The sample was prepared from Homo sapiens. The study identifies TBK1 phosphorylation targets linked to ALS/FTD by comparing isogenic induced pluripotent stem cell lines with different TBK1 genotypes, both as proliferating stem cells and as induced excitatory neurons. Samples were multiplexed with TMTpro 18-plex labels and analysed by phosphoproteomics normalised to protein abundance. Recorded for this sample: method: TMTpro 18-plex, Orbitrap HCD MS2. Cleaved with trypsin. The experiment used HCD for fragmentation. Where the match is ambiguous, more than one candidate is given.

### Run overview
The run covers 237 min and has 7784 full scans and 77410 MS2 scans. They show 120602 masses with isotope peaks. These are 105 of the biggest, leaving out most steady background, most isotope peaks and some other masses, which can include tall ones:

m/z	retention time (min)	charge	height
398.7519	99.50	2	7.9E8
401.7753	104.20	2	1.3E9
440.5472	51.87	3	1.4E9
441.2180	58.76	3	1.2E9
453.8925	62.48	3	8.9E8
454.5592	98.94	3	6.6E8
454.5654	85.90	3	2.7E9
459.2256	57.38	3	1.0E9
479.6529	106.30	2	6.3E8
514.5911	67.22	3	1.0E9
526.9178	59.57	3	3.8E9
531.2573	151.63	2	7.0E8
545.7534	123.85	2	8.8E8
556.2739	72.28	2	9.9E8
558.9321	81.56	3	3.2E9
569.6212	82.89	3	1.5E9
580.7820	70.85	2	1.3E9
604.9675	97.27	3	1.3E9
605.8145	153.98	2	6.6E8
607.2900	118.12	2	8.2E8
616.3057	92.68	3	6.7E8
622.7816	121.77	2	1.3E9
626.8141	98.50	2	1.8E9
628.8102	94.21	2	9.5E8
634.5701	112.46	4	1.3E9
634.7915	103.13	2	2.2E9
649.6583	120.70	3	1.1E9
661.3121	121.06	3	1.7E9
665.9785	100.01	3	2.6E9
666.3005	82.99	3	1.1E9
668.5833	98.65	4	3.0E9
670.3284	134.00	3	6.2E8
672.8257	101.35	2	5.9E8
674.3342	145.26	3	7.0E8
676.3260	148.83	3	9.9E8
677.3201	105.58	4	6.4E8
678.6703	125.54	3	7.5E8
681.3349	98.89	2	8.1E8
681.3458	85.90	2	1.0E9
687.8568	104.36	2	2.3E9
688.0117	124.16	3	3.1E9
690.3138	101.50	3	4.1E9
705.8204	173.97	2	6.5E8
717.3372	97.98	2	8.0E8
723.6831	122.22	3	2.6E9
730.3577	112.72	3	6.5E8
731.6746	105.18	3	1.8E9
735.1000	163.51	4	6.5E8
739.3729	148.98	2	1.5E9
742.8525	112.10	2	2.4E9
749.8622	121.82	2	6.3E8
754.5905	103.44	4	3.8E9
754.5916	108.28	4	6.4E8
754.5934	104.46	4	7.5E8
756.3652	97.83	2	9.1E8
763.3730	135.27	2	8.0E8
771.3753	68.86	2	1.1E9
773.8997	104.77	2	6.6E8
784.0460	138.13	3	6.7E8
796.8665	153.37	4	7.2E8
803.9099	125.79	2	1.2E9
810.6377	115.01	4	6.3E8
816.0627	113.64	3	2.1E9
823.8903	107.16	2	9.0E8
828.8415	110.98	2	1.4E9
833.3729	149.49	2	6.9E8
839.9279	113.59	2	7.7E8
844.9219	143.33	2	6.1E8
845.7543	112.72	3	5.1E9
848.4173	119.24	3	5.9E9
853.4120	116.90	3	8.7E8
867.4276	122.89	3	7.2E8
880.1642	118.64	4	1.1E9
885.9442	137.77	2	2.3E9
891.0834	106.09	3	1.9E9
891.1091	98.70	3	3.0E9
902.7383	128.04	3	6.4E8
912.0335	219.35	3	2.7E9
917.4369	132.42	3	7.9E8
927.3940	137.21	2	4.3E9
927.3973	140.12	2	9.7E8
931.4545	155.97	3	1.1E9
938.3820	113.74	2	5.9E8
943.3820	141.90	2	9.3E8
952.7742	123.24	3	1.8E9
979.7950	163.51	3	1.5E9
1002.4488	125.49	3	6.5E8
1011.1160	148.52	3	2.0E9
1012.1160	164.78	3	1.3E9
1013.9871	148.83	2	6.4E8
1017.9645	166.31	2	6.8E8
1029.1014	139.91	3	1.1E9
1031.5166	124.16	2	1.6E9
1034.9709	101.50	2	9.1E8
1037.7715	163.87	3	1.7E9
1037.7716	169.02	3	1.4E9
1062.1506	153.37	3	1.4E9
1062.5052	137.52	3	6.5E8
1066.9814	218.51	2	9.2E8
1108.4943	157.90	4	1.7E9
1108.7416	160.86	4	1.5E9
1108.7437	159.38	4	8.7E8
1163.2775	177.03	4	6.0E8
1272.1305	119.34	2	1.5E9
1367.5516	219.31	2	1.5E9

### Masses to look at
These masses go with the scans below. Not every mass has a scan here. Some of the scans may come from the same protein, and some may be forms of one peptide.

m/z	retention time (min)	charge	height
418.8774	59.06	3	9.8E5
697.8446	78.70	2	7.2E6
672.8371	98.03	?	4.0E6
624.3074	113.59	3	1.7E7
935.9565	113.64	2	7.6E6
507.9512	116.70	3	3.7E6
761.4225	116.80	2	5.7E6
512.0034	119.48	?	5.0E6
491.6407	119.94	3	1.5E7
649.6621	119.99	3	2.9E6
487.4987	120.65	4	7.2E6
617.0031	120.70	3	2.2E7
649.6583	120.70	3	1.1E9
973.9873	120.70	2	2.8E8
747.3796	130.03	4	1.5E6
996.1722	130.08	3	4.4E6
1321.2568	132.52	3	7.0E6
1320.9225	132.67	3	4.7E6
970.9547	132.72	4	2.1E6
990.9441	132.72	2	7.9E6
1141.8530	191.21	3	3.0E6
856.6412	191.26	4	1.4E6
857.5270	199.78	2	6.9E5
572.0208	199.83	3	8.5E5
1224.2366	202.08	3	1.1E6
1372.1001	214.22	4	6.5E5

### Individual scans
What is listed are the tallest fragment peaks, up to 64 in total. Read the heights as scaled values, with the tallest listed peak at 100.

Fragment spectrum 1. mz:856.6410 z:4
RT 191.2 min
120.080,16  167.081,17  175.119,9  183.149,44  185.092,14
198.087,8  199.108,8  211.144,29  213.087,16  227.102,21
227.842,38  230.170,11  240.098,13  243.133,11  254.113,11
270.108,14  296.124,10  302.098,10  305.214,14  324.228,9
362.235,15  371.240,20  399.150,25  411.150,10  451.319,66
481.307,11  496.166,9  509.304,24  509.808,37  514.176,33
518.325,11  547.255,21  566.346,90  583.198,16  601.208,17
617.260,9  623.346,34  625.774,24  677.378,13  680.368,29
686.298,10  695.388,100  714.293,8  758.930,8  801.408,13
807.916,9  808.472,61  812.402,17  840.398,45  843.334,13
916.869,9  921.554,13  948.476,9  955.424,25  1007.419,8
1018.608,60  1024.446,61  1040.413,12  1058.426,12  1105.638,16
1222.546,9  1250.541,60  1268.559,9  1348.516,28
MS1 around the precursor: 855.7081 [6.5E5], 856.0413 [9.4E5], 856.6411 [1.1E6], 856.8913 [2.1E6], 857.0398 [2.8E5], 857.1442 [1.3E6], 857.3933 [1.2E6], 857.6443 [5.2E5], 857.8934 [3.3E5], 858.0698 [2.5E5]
Peptide call: (tmtpro)-GFNGC(cam)DS(ph)PEPDGEDSLEQSPLLEDK(tmtpro) [99%]
Ions assigned: 695.388: y3, 566.346: y2, 451.319: y1, 808.472: y4, 1024.446: b7-98, 1018.608: y6, 1250.541: b9-98, 840.398: b5, 183.149: internal-PL-28, 509.808: y6^2, 623.346: b3, 514.176: internal-PDGED, 211.144: internal-PL, 680.368: b4, 1348.516: b9, 955.424: b6, 399.150: internal-EPDG, 509.304: b2, 227.102: internal-PE, 167.081: internal-SP-18, 812.402: a5, 601.208: internal-PDGEDS, 213.087: internal-PD, 1105.638: y7, 120.080: immonium F, 362.235: b1, 185.092: internal-SP, 305.214: cleaved tag, 270.108: internal-PDG, 921.554: y5, 677.378: y3-18, 243.133: internal-LE, 481.307: a2, 302.098: internal-DGE, 324.228: internal-PLL, 199.108: internal-PE-28

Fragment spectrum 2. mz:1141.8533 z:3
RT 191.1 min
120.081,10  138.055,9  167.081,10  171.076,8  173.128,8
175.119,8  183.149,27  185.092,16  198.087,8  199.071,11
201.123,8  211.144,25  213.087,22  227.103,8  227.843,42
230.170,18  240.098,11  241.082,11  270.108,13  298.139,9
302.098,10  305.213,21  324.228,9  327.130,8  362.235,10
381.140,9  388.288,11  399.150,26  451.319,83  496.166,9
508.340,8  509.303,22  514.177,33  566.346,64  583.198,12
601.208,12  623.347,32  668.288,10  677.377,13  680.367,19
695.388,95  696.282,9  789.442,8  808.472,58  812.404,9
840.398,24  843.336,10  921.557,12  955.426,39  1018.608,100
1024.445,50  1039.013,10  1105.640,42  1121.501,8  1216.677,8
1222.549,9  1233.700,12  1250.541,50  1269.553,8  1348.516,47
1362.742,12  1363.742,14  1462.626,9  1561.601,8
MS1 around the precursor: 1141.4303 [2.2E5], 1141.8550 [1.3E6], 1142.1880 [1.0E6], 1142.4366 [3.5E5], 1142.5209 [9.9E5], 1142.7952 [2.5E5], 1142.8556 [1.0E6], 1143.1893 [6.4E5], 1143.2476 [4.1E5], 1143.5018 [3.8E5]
Same neutral mass as scan 1, in a different charge state and at about the same time. The peaks in common include scan 1's b9, y1, y2, y3, y4, y5, y6 and y7.
Peptide call: (tmtpro)-GFNGC(cam)DS(ph)PEPDGEDSLEQSPLLEDK(tmtpro) [99%]
Ions assigned: 1018.608: y6, 695.388: y3, 451.319: y1, 566.346: y2, 808.472: y4, 1024.445: b7-98, 1250.541: b9-98, 1348.516: b9, 1105.640: y7, 955.426: b6, 514.177: internal-PDGED, 623.347: b3, 183.149: internal-PL-28, 399.150: internal-EPDG, 211.144: internal-PL, 840.398: b5, 213.087: internal-PD, 509.303: b2, 305.213: cleaved tag, 680.367: b4, 185.092: internal-SP, 1363.742: y9+i, 270.108: internal-PDG, 677.377: y3-18, 1233.700: y8, 921.557: y5, 601.208: internal-PDGEDS, 1362.742: y9, 167.081: internal-SP-18, 302.098: internal-DGE, 362.235: b1, 120.081: immonium F, 1462.626: b11-98, 324.228: internal-PLL, 812.404: a5, 201.123: internal-SL, 1121.501: b8-98, 1216.677: y8-17, 173.128: internal-SL-28, 227.103: internal-PE

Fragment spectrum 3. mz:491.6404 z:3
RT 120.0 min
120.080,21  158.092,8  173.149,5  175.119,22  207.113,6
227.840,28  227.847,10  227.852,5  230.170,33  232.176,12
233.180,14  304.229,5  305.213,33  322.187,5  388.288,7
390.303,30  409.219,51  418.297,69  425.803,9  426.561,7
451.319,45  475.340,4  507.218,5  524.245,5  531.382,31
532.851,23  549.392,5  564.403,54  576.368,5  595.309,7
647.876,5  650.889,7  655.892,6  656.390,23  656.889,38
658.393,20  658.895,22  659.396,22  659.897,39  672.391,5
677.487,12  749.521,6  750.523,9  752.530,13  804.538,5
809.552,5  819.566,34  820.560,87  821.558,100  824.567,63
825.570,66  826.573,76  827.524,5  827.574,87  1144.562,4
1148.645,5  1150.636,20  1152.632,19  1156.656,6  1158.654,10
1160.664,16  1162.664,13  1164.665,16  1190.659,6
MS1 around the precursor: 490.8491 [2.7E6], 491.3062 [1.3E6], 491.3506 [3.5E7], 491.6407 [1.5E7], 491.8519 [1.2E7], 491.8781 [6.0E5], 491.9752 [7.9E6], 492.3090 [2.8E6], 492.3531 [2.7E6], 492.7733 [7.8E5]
Peptide call: (tmtpro)-LK(tmtpro)VDSFR [99%]
Ions assigned: 418.297: b1, 409.219: y3, 305.213: cleaved tag, 390.303: a1, 532.851: b4^2, 175.119: y1, 120.080: immonium F, 425.803: b2^2, 158.092: y1-17, 524.245: y4, 322.187: y2, 576.368: b5^2, 507.218: y4-17, 475.340: b3^2

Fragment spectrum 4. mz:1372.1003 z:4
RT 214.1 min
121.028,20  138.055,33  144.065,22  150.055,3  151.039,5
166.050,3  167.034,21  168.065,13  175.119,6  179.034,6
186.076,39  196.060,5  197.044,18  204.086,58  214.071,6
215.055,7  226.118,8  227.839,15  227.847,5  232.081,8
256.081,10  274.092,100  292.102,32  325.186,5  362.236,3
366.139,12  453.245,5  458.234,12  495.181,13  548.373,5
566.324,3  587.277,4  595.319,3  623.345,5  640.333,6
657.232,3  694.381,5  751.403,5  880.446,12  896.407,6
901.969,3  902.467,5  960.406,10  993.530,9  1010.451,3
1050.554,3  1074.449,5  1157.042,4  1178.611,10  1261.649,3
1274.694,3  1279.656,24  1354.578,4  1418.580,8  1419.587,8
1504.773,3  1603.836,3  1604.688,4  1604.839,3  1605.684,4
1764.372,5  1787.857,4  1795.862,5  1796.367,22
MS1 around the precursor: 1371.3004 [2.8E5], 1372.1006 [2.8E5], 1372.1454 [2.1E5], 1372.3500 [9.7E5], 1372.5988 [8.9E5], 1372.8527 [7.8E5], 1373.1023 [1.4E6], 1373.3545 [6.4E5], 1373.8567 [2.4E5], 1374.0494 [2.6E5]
Peptide call: (tmtpro)-GFGGAGELGQTPQVQAALSVSQENPEM(ox)EGPER with O-linked sugar of composition HexNAc2Hex2NeuAc4 (+1894.646 Da); the site is not settled [90%]
Ions assigned: 274.092: ox NeuAc-H2O, 204.086: ox HexNAc, 186.076: ox HexNAc-H2O, 138.055: ox HexNAc fragment, 292.102: ox NeuAc, 1279.656: b11, 144.065: ox HexNAc fragment, 168.065: ox HexNAc-2H2O, 880.446: b7, 366.139: ox HexHexNAc, 458.234: y4, 1178.611: b10, 960.406: y8, 993.530: b8, 1419.587: y12+i, 1418.580: y12, 226.118: internal-PQ, 175.119: y1, 896.407: y8-64, 1074.449: y9, 623.345: b4, 325.186: internal-PQV, 1795.862: Y0^2, 453.245: internal-PQVQ, 694.381: b5, 751.403: b6, 587.277: y5, 1605.684: y14+i, 1354.578: y12-64, 1604.688: y14, 362.236: b1, 1604.839: b14+i, 1050.554: b9, 1504.773: b13, 1261.649: b11-18, 1010.451: y9-64, 657.232: ox HexHexNAcNeuAc, 595.319: internal-PQVQAA, 566.324: b3, 1603.836: b14

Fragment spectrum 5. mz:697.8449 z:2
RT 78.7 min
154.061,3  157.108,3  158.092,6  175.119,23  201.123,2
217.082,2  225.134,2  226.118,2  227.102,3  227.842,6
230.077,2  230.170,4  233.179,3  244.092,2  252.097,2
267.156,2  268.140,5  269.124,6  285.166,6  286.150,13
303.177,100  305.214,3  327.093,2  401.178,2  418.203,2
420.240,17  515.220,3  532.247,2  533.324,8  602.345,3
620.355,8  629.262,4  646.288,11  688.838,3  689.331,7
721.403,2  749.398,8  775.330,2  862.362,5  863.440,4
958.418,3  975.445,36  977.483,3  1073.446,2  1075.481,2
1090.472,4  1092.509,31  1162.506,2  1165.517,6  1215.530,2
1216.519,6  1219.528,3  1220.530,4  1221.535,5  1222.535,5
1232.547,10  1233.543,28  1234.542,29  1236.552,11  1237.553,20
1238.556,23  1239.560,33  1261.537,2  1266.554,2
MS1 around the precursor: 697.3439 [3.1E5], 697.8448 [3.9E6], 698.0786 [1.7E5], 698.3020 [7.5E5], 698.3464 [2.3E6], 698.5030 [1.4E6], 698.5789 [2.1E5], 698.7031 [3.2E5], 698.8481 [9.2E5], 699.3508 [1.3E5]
Peptide call: (tmtpro)-DLSENNDQR [99%]
Ions assigned: 303.177: y2, 975.445: y8, 1092.509: b7, 175.119: y1, 420.240: b1, 286.150: y2-17, 646.288: y5, 620.355: b3, 749.398: b4, 533.324: b2, 689.331: precursor-17^2, 285.166: y2-18, 158.092: y1-17, 862.362: y7, 629.262: y5-17, 863.440: b5, 157.108: y1-18, 688.838: precursor-18^2, 515.220: y4-17, 977.483: b6, 305.214: cleaved tag, 602.345: b3-18, 958.418: y8-17, 721.403: a4, 418.203: y3, 401.178: y3-17, 532.247: y4, 217.082: internal-SE, 201.123: internal-LS, 244.092: internal-EN, 1075.481: b7-17, 230.077: internal-ND, 775.330: y6

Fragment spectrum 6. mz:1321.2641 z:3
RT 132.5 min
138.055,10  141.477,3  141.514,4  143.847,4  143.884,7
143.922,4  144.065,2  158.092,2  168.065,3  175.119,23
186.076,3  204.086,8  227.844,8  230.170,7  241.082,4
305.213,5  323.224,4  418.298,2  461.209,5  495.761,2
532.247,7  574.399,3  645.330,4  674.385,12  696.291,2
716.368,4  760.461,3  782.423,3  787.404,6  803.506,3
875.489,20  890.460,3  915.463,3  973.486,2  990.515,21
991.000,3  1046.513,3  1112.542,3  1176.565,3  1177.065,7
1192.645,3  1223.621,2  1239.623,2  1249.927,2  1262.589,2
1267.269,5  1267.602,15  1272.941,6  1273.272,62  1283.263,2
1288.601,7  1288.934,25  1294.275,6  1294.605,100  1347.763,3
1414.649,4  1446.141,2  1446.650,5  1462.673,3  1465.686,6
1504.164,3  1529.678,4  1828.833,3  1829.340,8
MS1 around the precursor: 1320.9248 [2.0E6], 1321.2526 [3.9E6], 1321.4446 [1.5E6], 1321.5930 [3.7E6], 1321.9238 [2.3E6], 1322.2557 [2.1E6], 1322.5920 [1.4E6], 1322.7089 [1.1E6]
Peptide call: (tmtpro)-LRGEDDYNM(ox)DENEAES(ph)ETDK(tmtpro)QAALAGNDR at M+1 [90%] / (tmtpro)-LRGEDDYNM(ox)DENEAESET(ph)DK(tmtpro)QAALAGNDR at M+1 [5%]
Same sequence; the site is what is uncertain.
Ions assigned, taking the likeliest candidate: 175.119: y1, 990.515: b6, 875.489: b5, 674.385: y10^2, 532.247: y5, 787.404: y8, 1465.686: b10-64, 461.209: y4, 305.213: cleaved tag, 716.368: y7, 645.330: y6, 1414.649: b9, 1529.678: b10, 1347.763: y10, 574.399: b2, 760.461: b4, 915.463: y9, 782.423: y12^2, 973.486: b6-17, 418.298: b1, 158.092: y1-17, 495.761: b6^2

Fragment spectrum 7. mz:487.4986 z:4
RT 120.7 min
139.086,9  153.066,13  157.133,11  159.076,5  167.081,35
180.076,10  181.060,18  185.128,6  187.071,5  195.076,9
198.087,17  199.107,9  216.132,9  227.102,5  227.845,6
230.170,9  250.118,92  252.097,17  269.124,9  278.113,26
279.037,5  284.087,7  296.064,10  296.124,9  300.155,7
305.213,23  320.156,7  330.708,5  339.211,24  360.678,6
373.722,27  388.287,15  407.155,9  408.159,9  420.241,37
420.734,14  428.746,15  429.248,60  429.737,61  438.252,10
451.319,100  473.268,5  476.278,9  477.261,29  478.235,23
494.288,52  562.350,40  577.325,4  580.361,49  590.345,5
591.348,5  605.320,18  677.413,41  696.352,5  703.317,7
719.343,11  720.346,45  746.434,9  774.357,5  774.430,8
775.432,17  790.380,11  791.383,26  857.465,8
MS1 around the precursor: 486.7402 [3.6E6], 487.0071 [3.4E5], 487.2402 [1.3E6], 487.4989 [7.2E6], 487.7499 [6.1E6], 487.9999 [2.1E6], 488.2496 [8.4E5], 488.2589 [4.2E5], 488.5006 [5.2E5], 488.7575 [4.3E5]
Peptide call: (tmtpro)-DGQDAIAQS(ph)PEK(tmtpro) [99%]
Ions assigned: 451.319: y1, 580.361: y2, 720.346: b4, 677.413: y3, 562.350: y2-18, 420.241: b1, 477.261: b2, 373.722: y4-98^2, 791.383: b5, 339.211: y3^2, 305.213: cleaved tag, 605.320: b3, 157.133: internal-AI-28, 296.064: internal-QS(ph), 746.434: y4-98, 199.107: internal-PE-28, 300.155: internal-DAI, 703.317: b4-17, 185.128: internal-AI, 227.102: internal-PE, 187.071: internal-DA, 159.076: internal-DA-28, 473.268: y6-98^2, 774.357: b5-17, 577.325: a3

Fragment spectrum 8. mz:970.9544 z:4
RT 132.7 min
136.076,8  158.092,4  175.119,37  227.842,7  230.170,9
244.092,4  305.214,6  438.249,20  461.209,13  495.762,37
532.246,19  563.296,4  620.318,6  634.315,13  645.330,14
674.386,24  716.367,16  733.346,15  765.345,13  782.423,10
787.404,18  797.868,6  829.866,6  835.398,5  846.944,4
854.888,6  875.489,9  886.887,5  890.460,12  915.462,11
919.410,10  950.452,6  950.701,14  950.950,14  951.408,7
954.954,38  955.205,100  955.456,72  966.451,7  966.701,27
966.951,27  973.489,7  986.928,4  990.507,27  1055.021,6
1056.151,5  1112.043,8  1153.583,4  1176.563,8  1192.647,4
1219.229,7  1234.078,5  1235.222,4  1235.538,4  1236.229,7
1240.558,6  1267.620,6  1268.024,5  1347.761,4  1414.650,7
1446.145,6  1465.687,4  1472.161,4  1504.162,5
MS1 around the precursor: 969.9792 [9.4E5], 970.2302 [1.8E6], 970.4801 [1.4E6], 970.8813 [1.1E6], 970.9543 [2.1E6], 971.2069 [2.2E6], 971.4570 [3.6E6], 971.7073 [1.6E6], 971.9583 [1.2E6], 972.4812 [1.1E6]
Peptide call: (tmtpro)-LRGEDDYNM(ox)DENEAESETDK(tmtpro)QAALAGNDR [99%]
Ions assigned: 955.205: precursor-64^4+i, 955.456: precursor-64^4+2i, 954.954: precursor-64^4, 175.119: y1, 495.762: b6^2, 966.951: precursor-17^4+i, 990.507: b6, 966.701: precursor-17^4, 674.386: y10^2, 438.249: b5^2, 532.246: y5, 787.404: y8, 716.367: y7, 645.330: y6, 634.315: b8^2, 765.345: b10^2, 461.209: y4, 890.460: y14^2, 915.462: y9, 782.423: y12^2, 875.489: b5, 1112.043: y18^2, 1176.563: y19^2, 136.076: immonium Y, 1414.650: b9, 966.451: precursor-18^4, 973.489: b6-17, 951.408: b13^2, 1236.229: b28^3, 1267.620: b8, 305.214: cleaved tag, 829.866: b11^2, 1446.145: y23^2, 1055.021: y17^2, 886.887: b12^2, 1234.078: y20^2, 158.092: y1-17, 986.928: b14^2, 1465.687: b10-64, 846.944: y13^2, 244.092: internal-EN, 1347.761: y10, 1153.583: b7

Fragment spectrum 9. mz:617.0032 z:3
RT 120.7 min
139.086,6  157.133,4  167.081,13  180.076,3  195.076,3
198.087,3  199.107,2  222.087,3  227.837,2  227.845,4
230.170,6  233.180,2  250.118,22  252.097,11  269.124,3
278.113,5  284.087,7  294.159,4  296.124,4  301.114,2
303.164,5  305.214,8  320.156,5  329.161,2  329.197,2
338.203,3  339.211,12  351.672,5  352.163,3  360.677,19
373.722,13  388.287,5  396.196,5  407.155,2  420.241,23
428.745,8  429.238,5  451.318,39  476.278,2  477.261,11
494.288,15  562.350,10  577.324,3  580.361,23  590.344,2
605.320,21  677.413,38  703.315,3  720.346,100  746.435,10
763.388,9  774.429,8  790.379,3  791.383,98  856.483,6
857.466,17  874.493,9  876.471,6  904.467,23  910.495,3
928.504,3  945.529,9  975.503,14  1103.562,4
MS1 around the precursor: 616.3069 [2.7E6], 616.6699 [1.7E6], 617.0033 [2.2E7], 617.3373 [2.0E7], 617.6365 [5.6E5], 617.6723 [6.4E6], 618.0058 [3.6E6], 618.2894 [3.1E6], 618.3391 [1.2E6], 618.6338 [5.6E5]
Compared with scan 7, the neutral mass is about 97.98 Da lighter. Shared peaks include that scan's b2, b3, b4, b5, y1, y2, y3 and y3^2.
Peptide call: (tmtpro)-DGQDAIAQS(-h2o)PEK(tmtpro) [90%]
Ions assigned: 720.346: b4, 791.383: b5, 451.318: y1, 677.413: y3, 580.361: y2, 904.467: b6, 420.241: b1, 605.320: b3, 857.466: y5-17, 975.503: b7, 373.722: y4^2, 167.081: internal-S(-h2o)P, 339.211: y3^2, 477.261: b2, 562.350: y2-18, 746.435: y4, 945.529: y6, 763.388: a5, 874.493: y5, 305.214: cleaved tag, 428.745: y5-18^2, 139.086: internal-S(-h2o)P-28, 856.483: y5-18, 876.471: a6, 429.238: y5-17^2, 278.113: internal-S(-h2o)PE-18, 1103.562: b8, 296.124: internal-S(-h2o)PE, 577.324: a3, 269.124: internal-AQS(-h2o), 180.076: internal-QS(-h2o)-18, 703.315: b4-17, 198.087: internal-QS(-h2o), 928.504: y6-17, 301.114: internal-GQD

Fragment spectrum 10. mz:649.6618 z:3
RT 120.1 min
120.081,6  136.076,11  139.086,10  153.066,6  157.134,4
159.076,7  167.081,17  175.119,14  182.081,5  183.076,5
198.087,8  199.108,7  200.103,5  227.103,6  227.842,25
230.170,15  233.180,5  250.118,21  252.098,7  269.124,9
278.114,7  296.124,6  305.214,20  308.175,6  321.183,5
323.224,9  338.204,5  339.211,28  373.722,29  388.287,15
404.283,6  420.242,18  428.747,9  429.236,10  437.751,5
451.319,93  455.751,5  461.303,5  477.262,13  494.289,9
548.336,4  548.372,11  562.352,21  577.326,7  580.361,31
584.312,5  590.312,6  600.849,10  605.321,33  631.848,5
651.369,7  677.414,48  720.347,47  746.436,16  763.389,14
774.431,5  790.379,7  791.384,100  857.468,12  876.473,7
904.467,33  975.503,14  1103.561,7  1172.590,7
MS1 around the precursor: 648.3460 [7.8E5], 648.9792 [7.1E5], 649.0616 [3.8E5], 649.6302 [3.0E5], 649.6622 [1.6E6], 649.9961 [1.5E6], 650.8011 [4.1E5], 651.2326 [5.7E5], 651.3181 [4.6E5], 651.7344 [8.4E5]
The same neutral mass as scan 7, in a different charge state. Shared peaks include scan 7's b2, b3, b4, b5, y1, y2, y3 and y3^2.
Peptide call: (tmtpro)-DGQDAIAQS(ph)PEK(tmtpro) [99%]
Ions assigned: 791.384: b5, 451.319: y1, 677.414: y3, 720.347: b4, 605.321: b3, 904.467: b6, 580.361: y2, 373.722: y4-98^2, 339.211: y3^2, 562.352: y2-18, 305.214: cleaved tag, 420.242: b1, 746.436: y4-98, 975.503: b7, 763.389: a5, 477.262: b2, 1103.561: b8, 1172.590: b9-98, 577.326: a3, 876.473: a6, 199.108: internal-PE-28, 227.103: internal-PE, 437.751: y5-98^2, 200.103: internal-AQ

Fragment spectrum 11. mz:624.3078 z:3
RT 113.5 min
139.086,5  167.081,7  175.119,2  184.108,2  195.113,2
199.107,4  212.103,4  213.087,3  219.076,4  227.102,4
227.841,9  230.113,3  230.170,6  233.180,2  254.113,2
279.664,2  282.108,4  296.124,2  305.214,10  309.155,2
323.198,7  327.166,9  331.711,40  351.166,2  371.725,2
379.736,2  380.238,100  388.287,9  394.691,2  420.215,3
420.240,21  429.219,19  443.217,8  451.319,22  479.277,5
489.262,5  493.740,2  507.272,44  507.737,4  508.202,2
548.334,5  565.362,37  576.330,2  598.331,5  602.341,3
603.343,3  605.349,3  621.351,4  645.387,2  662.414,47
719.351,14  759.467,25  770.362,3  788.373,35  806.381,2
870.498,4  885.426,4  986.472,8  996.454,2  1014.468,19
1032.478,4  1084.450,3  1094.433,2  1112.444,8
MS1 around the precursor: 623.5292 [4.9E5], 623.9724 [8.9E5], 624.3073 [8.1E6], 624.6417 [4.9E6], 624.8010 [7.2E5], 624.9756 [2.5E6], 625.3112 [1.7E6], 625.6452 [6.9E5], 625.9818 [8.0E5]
Peptide call: (tmtpro)-DSPDS(ph)PEPPNK(tmtpro) [99%]
Ions assigned: 380.238: y4^2, 662.414: y3, 507.272: b2, 331.711: y3^2, 565.362: y2, 788.373: b5-98, 759.467: y4, 451.319: y1, 420.240: b1, 1014.468: b7-98, 719.351: b4, 305.214: cleaved tag, 1112.444: b7, 323.198: y3-17^2, 548.334: y2-17, 489.262: b2-18, 479.277: a2, 227.102: internal-PE, 212.103: internal-PN, 870.498: y5-18, 199.107: internal-PE-28, 885.426: b6-98, 1084.450: a7, 213.087: internal-PD, 195.113: internal-PP, 184.108: internal-PN-28, 576.330: a3, 371.725: y4-17^2, 1094.433: b7-18, 645.387: y3-17, 309.155: internal-PPN

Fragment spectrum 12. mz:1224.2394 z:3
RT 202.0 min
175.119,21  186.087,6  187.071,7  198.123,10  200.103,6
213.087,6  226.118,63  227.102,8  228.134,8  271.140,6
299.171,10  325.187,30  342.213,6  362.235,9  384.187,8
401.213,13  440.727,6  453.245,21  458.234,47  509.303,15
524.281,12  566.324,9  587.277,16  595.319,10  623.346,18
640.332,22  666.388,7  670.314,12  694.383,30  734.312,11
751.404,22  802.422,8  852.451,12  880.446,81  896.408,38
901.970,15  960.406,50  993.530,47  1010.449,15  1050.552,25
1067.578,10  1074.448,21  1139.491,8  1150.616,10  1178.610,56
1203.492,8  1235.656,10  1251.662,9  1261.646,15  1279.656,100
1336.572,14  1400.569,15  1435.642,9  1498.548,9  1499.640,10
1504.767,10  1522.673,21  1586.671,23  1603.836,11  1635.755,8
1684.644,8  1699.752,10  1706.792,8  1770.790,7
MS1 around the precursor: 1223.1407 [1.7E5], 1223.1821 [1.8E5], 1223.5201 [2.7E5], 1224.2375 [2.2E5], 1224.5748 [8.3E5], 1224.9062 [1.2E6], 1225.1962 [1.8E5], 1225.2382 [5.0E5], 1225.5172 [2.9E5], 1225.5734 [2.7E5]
Peptide call: (tmtpro)-GFGGAGELGQTPQVQAALSVS(ph)QENPEM(ox)EGPER [99%]
Ions assigned: 1279.656: b11, 880.446: b7, 226.118: internal-PQ, 1178.610: b10, 960.406: y8, 993.530: b8, 458.234: y4, 896.408: y8-64, 694.383: b5, 325.187: internal-PQV, 1050.552: b9, 1586.671: y14-98, 751.404: b6, 453.245: internal-PQVQ, 1074.448: y9, 175.119: y1, 623.346: b4, 587.277: y5, 1400.569: y12-98, 1010.449: y9-64, 509.303: b2, 1261.646: b11-18, 401.213: y3, 524.281: internal-PQVQA, 852.451: a7, 670.314: y6-64, 1603.836: b14, 734.312: y6, 1504.767: b13, 595.319: internal-PQVQAA, 1499.640: y13-98, 198.123: internal-PQ-28, 1699.752: y15-98, 299.171: internal-LGQ, 1150.616: a10, 566.324: b3, 362.235: b1, 1498.548: y12, 1251.662: a11, 384.187: y3-17, 1203.492: y10, 1139.491: y20-17^2, 1684.644: y14, 228.134: internal-QV, 227.102: internal-PE, 1770.790: y16-98, 187.071: internal-GE, 666.388: a5, 186.087: internal-GQ, 271.140: internal-QAA, 200.103: internal-QA

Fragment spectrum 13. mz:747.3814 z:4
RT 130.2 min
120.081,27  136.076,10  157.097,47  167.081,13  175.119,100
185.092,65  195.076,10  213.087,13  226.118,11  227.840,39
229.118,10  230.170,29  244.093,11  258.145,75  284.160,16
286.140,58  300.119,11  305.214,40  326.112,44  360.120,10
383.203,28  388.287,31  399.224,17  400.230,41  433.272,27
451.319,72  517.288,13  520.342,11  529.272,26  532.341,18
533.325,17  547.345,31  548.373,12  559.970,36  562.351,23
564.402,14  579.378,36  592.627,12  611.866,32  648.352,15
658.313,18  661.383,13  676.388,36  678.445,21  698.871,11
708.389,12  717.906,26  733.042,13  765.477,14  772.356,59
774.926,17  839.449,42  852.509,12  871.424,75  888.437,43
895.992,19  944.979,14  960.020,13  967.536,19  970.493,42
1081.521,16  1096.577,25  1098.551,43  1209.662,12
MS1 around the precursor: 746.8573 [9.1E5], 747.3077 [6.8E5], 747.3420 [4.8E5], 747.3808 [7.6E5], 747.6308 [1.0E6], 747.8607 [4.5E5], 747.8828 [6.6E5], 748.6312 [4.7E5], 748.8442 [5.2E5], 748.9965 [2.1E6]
Peptide call: (tmtpro)-QVEK(tmtpro)EET(ph)NEIQVVNEEPQR [99%]
Ions assigned: 175.119: y1, 871.424: y7, 772.356: y6, 888.437: b9^2, 1098.551: y9, 970.493: y8, 839.449: b9-98^2, 400.230: y3, 305.214: cleaved tag, 676.388: b6^2, 611.866: b5^2, 547.345: b4^2, 383.203: y3-17, 433.272: b1, 717.906: b7-98^2, 529.272: y4, 562.351: internal-EK(tmtpro), 895.992: b10-98^2, 532.341: b2, 658.313: y5, 774.926: b8-98^2, 1081.521: y9-17, 944.979: b10^2, 661.383: b3, 960.020: b11-98^2, 226.118: internal-PQ, 244.093: internal-NE, 229.118: internal-VE

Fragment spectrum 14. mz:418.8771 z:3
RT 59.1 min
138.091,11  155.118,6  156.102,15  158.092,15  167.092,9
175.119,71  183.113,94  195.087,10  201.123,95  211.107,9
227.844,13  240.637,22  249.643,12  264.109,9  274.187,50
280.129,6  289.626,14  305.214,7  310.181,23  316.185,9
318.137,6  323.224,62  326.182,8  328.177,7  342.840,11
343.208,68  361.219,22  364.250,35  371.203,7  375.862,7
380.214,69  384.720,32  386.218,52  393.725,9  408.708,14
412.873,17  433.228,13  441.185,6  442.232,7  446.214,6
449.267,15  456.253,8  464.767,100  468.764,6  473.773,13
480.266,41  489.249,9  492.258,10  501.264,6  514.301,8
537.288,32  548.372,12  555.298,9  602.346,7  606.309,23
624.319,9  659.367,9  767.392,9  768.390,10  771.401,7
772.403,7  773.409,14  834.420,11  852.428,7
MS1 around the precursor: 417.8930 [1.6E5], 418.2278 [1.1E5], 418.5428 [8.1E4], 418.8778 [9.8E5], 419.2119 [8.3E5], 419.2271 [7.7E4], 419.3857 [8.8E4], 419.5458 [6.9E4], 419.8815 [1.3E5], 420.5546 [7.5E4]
Peptide call: (tmtpro)-EVSGHS(ph)VR [99%]
Ions assigned: 175.119: y1, 343.208: y3-98, 386.218: precursor-98^3, 274.187: y2, 480.266: y4-98, 537.288: y5-98, 240.637: y4-98^2, 412.873: precursor-18^3, 158.092: y1-17, 289.626: y4^2, 624.319: y6-98, 659.367: b4-18, 442.232: b6-98^2, 602.346: b3-18, 305.214: cleaved tag, 318.137: y5^2, 441.185: y3

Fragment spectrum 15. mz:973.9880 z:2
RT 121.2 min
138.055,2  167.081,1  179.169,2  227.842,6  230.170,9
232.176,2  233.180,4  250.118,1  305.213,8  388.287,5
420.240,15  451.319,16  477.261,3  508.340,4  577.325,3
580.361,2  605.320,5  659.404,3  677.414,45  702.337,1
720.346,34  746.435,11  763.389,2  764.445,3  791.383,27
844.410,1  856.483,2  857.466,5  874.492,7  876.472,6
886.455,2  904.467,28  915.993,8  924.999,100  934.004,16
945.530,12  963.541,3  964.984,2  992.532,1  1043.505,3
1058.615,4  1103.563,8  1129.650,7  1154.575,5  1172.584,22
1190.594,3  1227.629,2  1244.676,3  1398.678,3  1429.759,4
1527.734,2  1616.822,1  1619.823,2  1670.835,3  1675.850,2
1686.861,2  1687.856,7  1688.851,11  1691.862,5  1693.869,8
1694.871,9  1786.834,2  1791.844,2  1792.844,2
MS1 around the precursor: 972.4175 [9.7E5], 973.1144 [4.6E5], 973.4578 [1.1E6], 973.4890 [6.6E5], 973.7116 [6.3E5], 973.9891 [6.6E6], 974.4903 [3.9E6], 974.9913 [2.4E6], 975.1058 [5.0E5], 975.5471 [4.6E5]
Same neutral mass as scan 10, at another charge. Recurring here: scan 10's b3, b4, b5, b6, b8, y1, y2 and y3.
Peptide call: (tmtpro)-DGQDAIAQS(ph)PEK(tmtpro) [99%]
Ions assigned: 924.999: precursor-98^2, 677.414: y3, 720.346: b4, 904.467: b6, 791.383: b5, 1172.584: b9-98, 451.319: y1, 420.240: b1, 945.530: y6-98, 746.435: y4-98, 1103.563: b8, 305.213: cleaved tag, 1129.650: y8-98, 874.492: y5-98, 876.472: a6, 605.320: b3, 1429.759: y11-98, 1058.615: y7-98, 1043.505: y6, 659.404: y3-18, 477.261: b2, 577.325: a3, 1398.678: b11-98, 1244.676: y9-98, 763.389: a5, 1227.629: y8, 1527.734: y11, 580.361: y2, 964.984: precursor-18^2, 886.455: b6-18, 844.410: y4, 702.337: b4-18

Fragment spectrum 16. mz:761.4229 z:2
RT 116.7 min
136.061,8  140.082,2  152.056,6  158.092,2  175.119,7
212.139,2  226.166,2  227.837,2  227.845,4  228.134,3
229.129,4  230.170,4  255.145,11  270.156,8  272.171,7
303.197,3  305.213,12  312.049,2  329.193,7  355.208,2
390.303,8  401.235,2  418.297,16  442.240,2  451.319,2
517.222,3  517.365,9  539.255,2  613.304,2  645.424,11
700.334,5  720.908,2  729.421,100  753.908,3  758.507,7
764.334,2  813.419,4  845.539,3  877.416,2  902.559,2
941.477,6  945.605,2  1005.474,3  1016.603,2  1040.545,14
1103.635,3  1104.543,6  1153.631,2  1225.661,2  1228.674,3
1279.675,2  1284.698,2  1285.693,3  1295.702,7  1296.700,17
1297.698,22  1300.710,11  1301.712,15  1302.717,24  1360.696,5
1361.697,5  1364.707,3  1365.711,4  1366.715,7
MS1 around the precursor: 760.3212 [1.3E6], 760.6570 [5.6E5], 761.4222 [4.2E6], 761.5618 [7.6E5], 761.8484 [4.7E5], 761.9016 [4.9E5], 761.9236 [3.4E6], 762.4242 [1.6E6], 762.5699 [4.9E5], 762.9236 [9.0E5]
Peptide call: (tmtpro)-IVQISGNSM(ox)PR [99%]
Ions assigned: 729.421: precursor-64^2, 418.297: b1, 1040.545: y10-64, 305.213: cleaved tag, 255.145: y2-17, 645.424: b3, 517.365: b2, 390.303: a1, 272.171: y2, 175.119: y1, 758.507: b4, 941.477: y9-64, 1104.543: y10, 700.334: y7-64, 813.419: y8-64, 845.539: b5, 1005.474: y9, 1103.635: b8, 158.092: y1-17, 902.559: b6, 355.208: y3-64, 764.334: y7, 613.304: y6-64, 877.416: y8, 1016.603: b7, 442.240: y4-64

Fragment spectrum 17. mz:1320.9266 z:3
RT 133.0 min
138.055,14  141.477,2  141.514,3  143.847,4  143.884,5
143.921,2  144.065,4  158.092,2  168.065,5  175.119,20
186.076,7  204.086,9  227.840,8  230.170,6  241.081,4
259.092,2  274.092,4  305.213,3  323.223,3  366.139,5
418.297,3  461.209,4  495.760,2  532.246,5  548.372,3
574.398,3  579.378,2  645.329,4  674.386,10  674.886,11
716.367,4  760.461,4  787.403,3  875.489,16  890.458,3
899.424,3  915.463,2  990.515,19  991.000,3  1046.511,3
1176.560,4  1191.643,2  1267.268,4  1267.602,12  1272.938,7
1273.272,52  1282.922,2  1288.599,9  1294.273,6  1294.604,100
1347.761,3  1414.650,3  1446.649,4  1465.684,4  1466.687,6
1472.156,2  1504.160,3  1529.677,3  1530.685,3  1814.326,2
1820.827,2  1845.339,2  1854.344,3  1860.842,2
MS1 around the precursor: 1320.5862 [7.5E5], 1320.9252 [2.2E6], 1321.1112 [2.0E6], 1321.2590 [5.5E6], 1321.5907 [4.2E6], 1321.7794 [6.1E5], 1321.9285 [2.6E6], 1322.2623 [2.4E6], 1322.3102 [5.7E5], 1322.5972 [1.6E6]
Against scan 8, this peptide measures about 79.97 Da heavier. Shared peaks include that scan's y4, y5, y6, y7, y8, y9, y10 and y10^2.
Peptide call: (tmtpro)-LRGEDDYNM(ox)DENEAES(ph)ETDK(tmtpro)QAALAGNDR [65%] / (tmtpro)-LRGEDDYNM(ox)DENEAESET(ph)DK(tmtpro)QAALAGNDR [30%]
Same sequence; the site is what is uncertain.
Ions assigned, taking the likeliest candidate: 175.119: y1, 990.515: b6, 875.489: b5, 674.886: y10^2+i, 674.386: y10^2, 1466.687: b10-64+i, 532.246: y5, 461.209: y4, 1465.684: b10-64, 716.367: y7, 645.329: y6, 760.461: b4, 1530.685: b10+i, 787.403: y8, 305.213: cleaved tag, 1347.761: y10, 1414.650: b9, 574.398: b2, 418.297: b1, 1529.677: b10, 915.463: y9, 158.092: y1-17, 495.760: b6^2

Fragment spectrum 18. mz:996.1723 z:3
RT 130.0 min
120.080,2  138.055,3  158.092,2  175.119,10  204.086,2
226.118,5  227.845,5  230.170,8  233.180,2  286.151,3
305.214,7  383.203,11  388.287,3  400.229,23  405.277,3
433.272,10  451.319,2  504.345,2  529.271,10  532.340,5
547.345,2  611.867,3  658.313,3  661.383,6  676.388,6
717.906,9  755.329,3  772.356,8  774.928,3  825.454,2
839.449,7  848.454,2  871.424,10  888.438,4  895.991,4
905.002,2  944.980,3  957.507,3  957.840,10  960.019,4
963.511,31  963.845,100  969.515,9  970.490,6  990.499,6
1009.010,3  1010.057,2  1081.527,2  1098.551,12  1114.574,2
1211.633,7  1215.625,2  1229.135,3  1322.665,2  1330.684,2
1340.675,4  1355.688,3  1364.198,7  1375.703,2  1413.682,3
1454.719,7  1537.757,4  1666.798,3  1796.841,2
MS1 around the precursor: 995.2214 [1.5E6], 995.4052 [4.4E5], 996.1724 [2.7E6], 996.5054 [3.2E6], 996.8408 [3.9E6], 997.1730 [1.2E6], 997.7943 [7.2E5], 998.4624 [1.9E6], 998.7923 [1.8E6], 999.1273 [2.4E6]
Same neutral mass as scan 13, in a different charge state and at about the same time. Recurring here: scan 13's y1, y3, y4, y5, y6, y7, y8 and y9.
Peptide call: (tmtpro)-QVEK(tmtpro)EET(ph)NEIQVVNEEPQR [99%]
Ions assigned: 963.845: precursor-98^3+i, 963.511: precursor-98^3, 400.229: y3, 1098.551: y9, 383.203: y3-17, 529.271: y4, 175.119: y1, 433.272: b1, 871.424: y7, 717.906: b7-98^2, 772.356: y6, 839.449: b9-98^2, 1211.633: y10, 1454.719: y12, 305.214: cleaved tag, 661.383: b3, 970.490: y8, 990.499: precursor-17^3, 676.388: b6^2, 226.118: internal-PQ, 532.340: b2, 895.991: b10-98^2, 960.019: b11-98^2, 888.438: b9^2, 1537.757: y13-98, 1340.675: y11, 658.313: y5, 611.867: b5^2, 405.277: a1, 1666.798: y14-98, 286.151: y2-17, 774.928: b8-98^2, 944.980: b10^2, 1009.010: b11^2, 755.329: y6-17, 547.345: b4^2, 158.092: y1-17, 1322.665: y11-18, 1114.574: y16-98^2, 1081.527: y9-17, 504.345: a2

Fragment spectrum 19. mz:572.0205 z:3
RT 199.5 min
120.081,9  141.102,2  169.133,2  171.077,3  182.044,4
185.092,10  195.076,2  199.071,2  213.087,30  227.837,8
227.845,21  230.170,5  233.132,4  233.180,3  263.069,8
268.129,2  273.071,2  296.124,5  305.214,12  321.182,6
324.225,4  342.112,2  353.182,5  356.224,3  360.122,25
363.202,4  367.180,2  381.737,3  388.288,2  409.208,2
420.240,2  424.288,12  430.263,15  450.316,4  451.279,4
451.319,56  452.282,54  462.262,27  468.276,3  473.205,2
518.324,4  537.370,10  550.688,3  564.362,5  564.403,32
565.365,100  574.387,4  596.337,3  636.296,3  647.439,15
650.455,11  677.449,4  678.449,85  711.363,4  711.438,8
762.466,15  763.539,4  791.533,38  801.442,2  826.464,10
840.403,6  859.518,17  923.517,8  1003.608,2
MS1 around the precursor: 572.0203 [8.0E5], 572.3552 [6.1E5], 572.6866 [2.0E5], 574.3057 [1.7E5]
Peptide call: (tmtpro)-FLILPDM(ox)LK(tmtpro) [99%]
Ions assigned: 565.365: b2, 678.449: b3, 451.319: y1, 452.282: b1, 791.533: b4, 564.403: y2, 213.087: internal-PD, 462.262: y5^2, 360.122: internal-PDM(ox), 859.518: y5-64, 647.439: y3-64, 762.466: y4-64, 430.263: y5-64^2, 424.288: a1, 305.214: cleaved tag, 650.455: a3, 185.092: internal-PD-28, 537.370: a2, 826.464: y4, 120.081: immonium F, 923.517: y5, 711.438: y3, 263.069: internal-DM(ox), 763.539: a4, 324.225: y3-64^2, 356.224: y3^2, 550.688: precursor-64^3, 1003.608: b6, 473.205: internal-LPDM(ox)

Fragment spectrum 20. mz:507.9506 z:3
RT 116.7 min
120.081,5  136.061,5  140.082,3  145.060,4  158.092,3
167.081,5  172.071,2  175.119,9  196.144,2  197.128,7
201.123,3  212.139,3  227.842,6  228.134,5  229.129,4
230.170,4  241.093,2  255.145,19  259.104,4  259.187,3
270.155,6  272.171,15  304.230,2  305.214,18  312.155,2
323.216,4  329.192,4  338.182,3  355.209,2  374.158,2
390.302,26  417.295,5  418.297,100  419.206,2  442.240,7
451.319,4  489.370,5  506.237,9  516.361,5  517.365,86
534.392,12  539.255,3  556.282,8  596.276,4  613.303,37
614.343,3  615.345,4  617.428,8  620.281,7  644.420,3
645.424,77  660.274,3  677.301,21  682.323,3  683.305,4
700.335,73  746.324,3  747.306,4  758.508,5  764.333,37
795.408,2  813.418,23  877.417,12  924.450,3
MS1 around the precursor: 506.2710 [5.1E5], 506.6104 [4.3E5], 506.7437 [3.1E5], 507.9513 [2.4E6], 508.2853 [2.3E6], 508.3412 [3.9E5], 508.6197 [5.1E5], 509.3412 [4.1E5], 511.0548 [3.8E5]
Same neutral mass as scan 16, in a different charge state and at about the same time. Recurring here: scan 16's b1, b2, b3, b4, y1, y2, y7 and y8.
Peptide call: (tmtpro)-IVQISGNSM(ox)PR [99%]
Ions assigned: 418.297: b1, 517.365: b2, 645.424: b3, 700.335: y7-64, 764.333: y7, 613.303: y6-64, 390.302: a1, 813.418: y8-64, 677.301: y6, 255.145: y2-17, 305.214: cleaved tag, 272.171: y2, 877.417: y8, 506.237: y4, 175.119: y1, 617.428: a3, 556.282: y5-64, 620.281: y5, 442.240: y4-64, 489.370: a2, 228.134: internal-VQ, 758.508: b4, 145.060: internal-SG, 747.306: y7-17, 259.104: internal-SGN, 660.274: y6-17, 158.092: y1-17, 201.123: internal-IS, 746.324: y7-18, 355.209: y3-64, 241.093: internal-SGN-18, 172.071: internal-GN, 419.206: y3, 374.158: y7-17^2

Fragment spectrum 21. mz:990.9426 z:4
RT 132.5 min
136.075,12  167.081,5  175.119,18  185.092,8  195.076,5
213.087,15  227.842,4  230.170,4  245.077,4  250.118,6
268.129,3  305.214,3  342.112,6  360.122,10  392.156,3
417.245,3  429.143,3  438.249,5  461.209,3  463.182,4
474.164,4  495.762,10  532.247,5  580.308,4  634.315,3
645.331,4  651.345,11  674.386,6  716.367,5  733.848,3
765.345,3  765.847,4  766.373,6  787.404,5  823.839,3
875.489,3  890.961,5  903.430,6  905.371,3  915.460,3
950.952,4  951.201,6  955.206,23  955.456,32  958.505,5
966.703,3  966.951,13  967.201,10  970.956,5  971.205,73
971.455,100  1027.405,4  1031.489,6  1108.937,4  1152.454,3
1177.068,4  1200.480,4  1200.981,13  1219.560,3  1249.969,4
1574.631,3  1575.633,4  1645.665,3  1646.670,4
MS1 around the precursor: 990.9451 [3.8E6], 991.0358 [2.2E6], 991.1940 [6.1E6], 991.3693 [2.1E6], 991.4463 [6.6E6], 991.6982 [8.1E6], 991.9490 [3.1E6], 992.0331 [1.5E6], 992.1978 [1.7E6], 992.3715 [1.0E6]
Against scan 8, this peptide measures about 79.95 Da heavier. Recurring here: that scan's y1, y4, y5, y6, y7, y8, y9 and y10^2.
Peptide call: (tmtpro)-LRGEDDYNM(ox)DENEAES(ph)ETDK(tmtpro)QAALAGNDR [65%] / (tmtpro)-LRGEDDYNM(ox)DENEAESET(ph)DK(tmtpro)QAALAGNDR [25%]
Same sequence; the site is what is uncertain.
Ions assigned, taking the likeliest candidate: 175.119: y1, 136.075: immonium Y, 495.762: b6^2, 674.386: y10^2, 532.247: y5, 438.249: b5^2, 716.367: y7, 787.404: y8, 645.331: y6, 765.847: b10^2+i, 305.214: cleaved tag, 765.345: b10^2, 461.209: y4, 634.315: b8^2, 915.460: y9, 875.489: b5

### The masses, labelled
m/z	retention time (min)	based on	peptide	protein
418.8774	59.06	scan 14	(tmtpro)-EVSGHS(ph)VR	SLTM
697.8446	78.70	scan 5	(tmtpro)-DLSENNDQR	GOLM1
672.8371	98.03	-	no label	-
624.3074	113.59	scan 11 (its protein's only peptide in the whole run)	(tmtpro)-DSPDS(ph)PEPPNK(tmtpro)	INTS13 (rests on one peptide)
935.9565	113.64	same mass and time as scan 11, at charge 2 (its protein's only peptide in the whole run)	(tmtpro)-DSPDS(ph)PEPPNK(tmtpro)	INTS13 (rests on one peptide)
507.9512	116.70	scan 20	(tmtpro)-IVQISGNSM(ox)PR	SLTM
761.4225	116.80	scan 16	(tmtpro)-IVQISGNSM(ox)PR	SLTM
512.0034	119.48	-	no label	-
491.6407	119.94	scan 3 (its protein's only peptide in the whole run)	(tmtpro)-LK(tmtpro)VDSFR	PSME3 (rests on one peptide)
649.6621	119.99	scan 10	(tmtpro)-DGQDAIAQS(ph)PEK(tmtpro)	SLTM
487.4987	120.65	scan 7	(tmtpro)-DGQDAIAQS(ph)PEK(tmtpro)	SLTM
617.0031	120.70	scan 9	(tmtpro)-DGQDAIAQS(-h2o)PEK(tmtpro)	SLTM
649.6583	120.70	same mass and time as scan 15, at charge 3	(tmtpro)-DGQDAIAQS(ph)PEK(tmtpro)	SLTM
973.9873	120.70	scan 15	(tmtpro)-DGQDAIAQS(ph)PEK(tmtpro)	SLTM
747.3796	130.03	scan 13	(tmtpro)-QVEK(tmtpro)EET(ph)NEIQVVNEEPQR	GOLM1
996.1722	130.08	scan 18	(tmtpro)-QVEK(tmtpro)EET(ph)NEIQVVNEEPQR	GOLM1
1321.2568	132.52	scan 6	(tmtpro)-LRGEDDYNM(ox)DENEAES(ph)ETDK(tmtpro)QAALAGNDR at M+1 (site uncertain)	GOLM1
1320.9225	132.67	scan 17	(tmtpro)-LRGEDDYNM(ox)DENEAES(ph)ETDK(tmtpro)QAALAGNDR (site uncertain)	GOLM1
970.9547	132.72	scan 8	(tmtpro)-LRGEDDYNM(ox)DENEAESETDK(tmtpro)QAALAGNDR	GOLM1
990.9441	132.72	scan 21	(tmtpro)-LRGEDDYNM(ox)DENEAES(ph)ETDK(tmtpro)QAALAGNDR (site uncertain)	GOLM1
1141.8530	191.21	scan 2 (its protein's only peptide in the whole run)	(tmtpro)-GFNGC(cam)DS(ph)PEPDGEDSLEQSPLLEDK(tmtpro)	MEF2D (rests on one peptide)
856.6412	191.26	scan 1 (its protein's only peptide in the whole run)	(tmtpro)-GFNGC(cam)DS(ph)PEPDGEDSLEQSPLLEDK(tmtpro)	MEF2D (rests on one peptide)
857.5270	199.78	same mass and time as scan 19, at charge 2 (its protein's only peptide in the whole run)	(tmtpro)-FLILPDM(ox)LK(tmtpro)	SNRPD3 (rests on one peptide)
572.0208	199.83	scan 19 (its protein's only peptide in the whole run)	(tmtpro)-FLILPDM(ox)LK(tmtpro)	SNRPD3 (rests on one peptide)
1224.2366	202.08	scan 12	(tmtpro)-GFGGAGELGQTPQVQAALSVS(ph)QENPEM(ox)EGPER	GOLM1
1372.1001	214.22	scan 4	(tmtpro)-GFGGAGELGQTPQVQAALSVSQENPEM(ox)EGPER with O-linked sugar of composition HexNAc2Hex2NeuAc4 (+1894.646 Da); the site is not settled	GOLM1

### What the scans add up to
- Scans 4, 5, 6, 8, 12, 13, 17, 18 and 21: 4 peptides of Golgi membrane protein 1 (GOLM1, Q8NBJ4). These scans cover residues 189-197, 249-267, 289-320 and 345-373 of its 401 residues.
- Scans 7, 9, 10, 14, 15, 16 and 20: 3 peptides of SAFB-like transcription modulator (SLTM, Q9NWH9). These scans cover residues 281-292, 907-914 and 1007-1017 of its 1034 residues.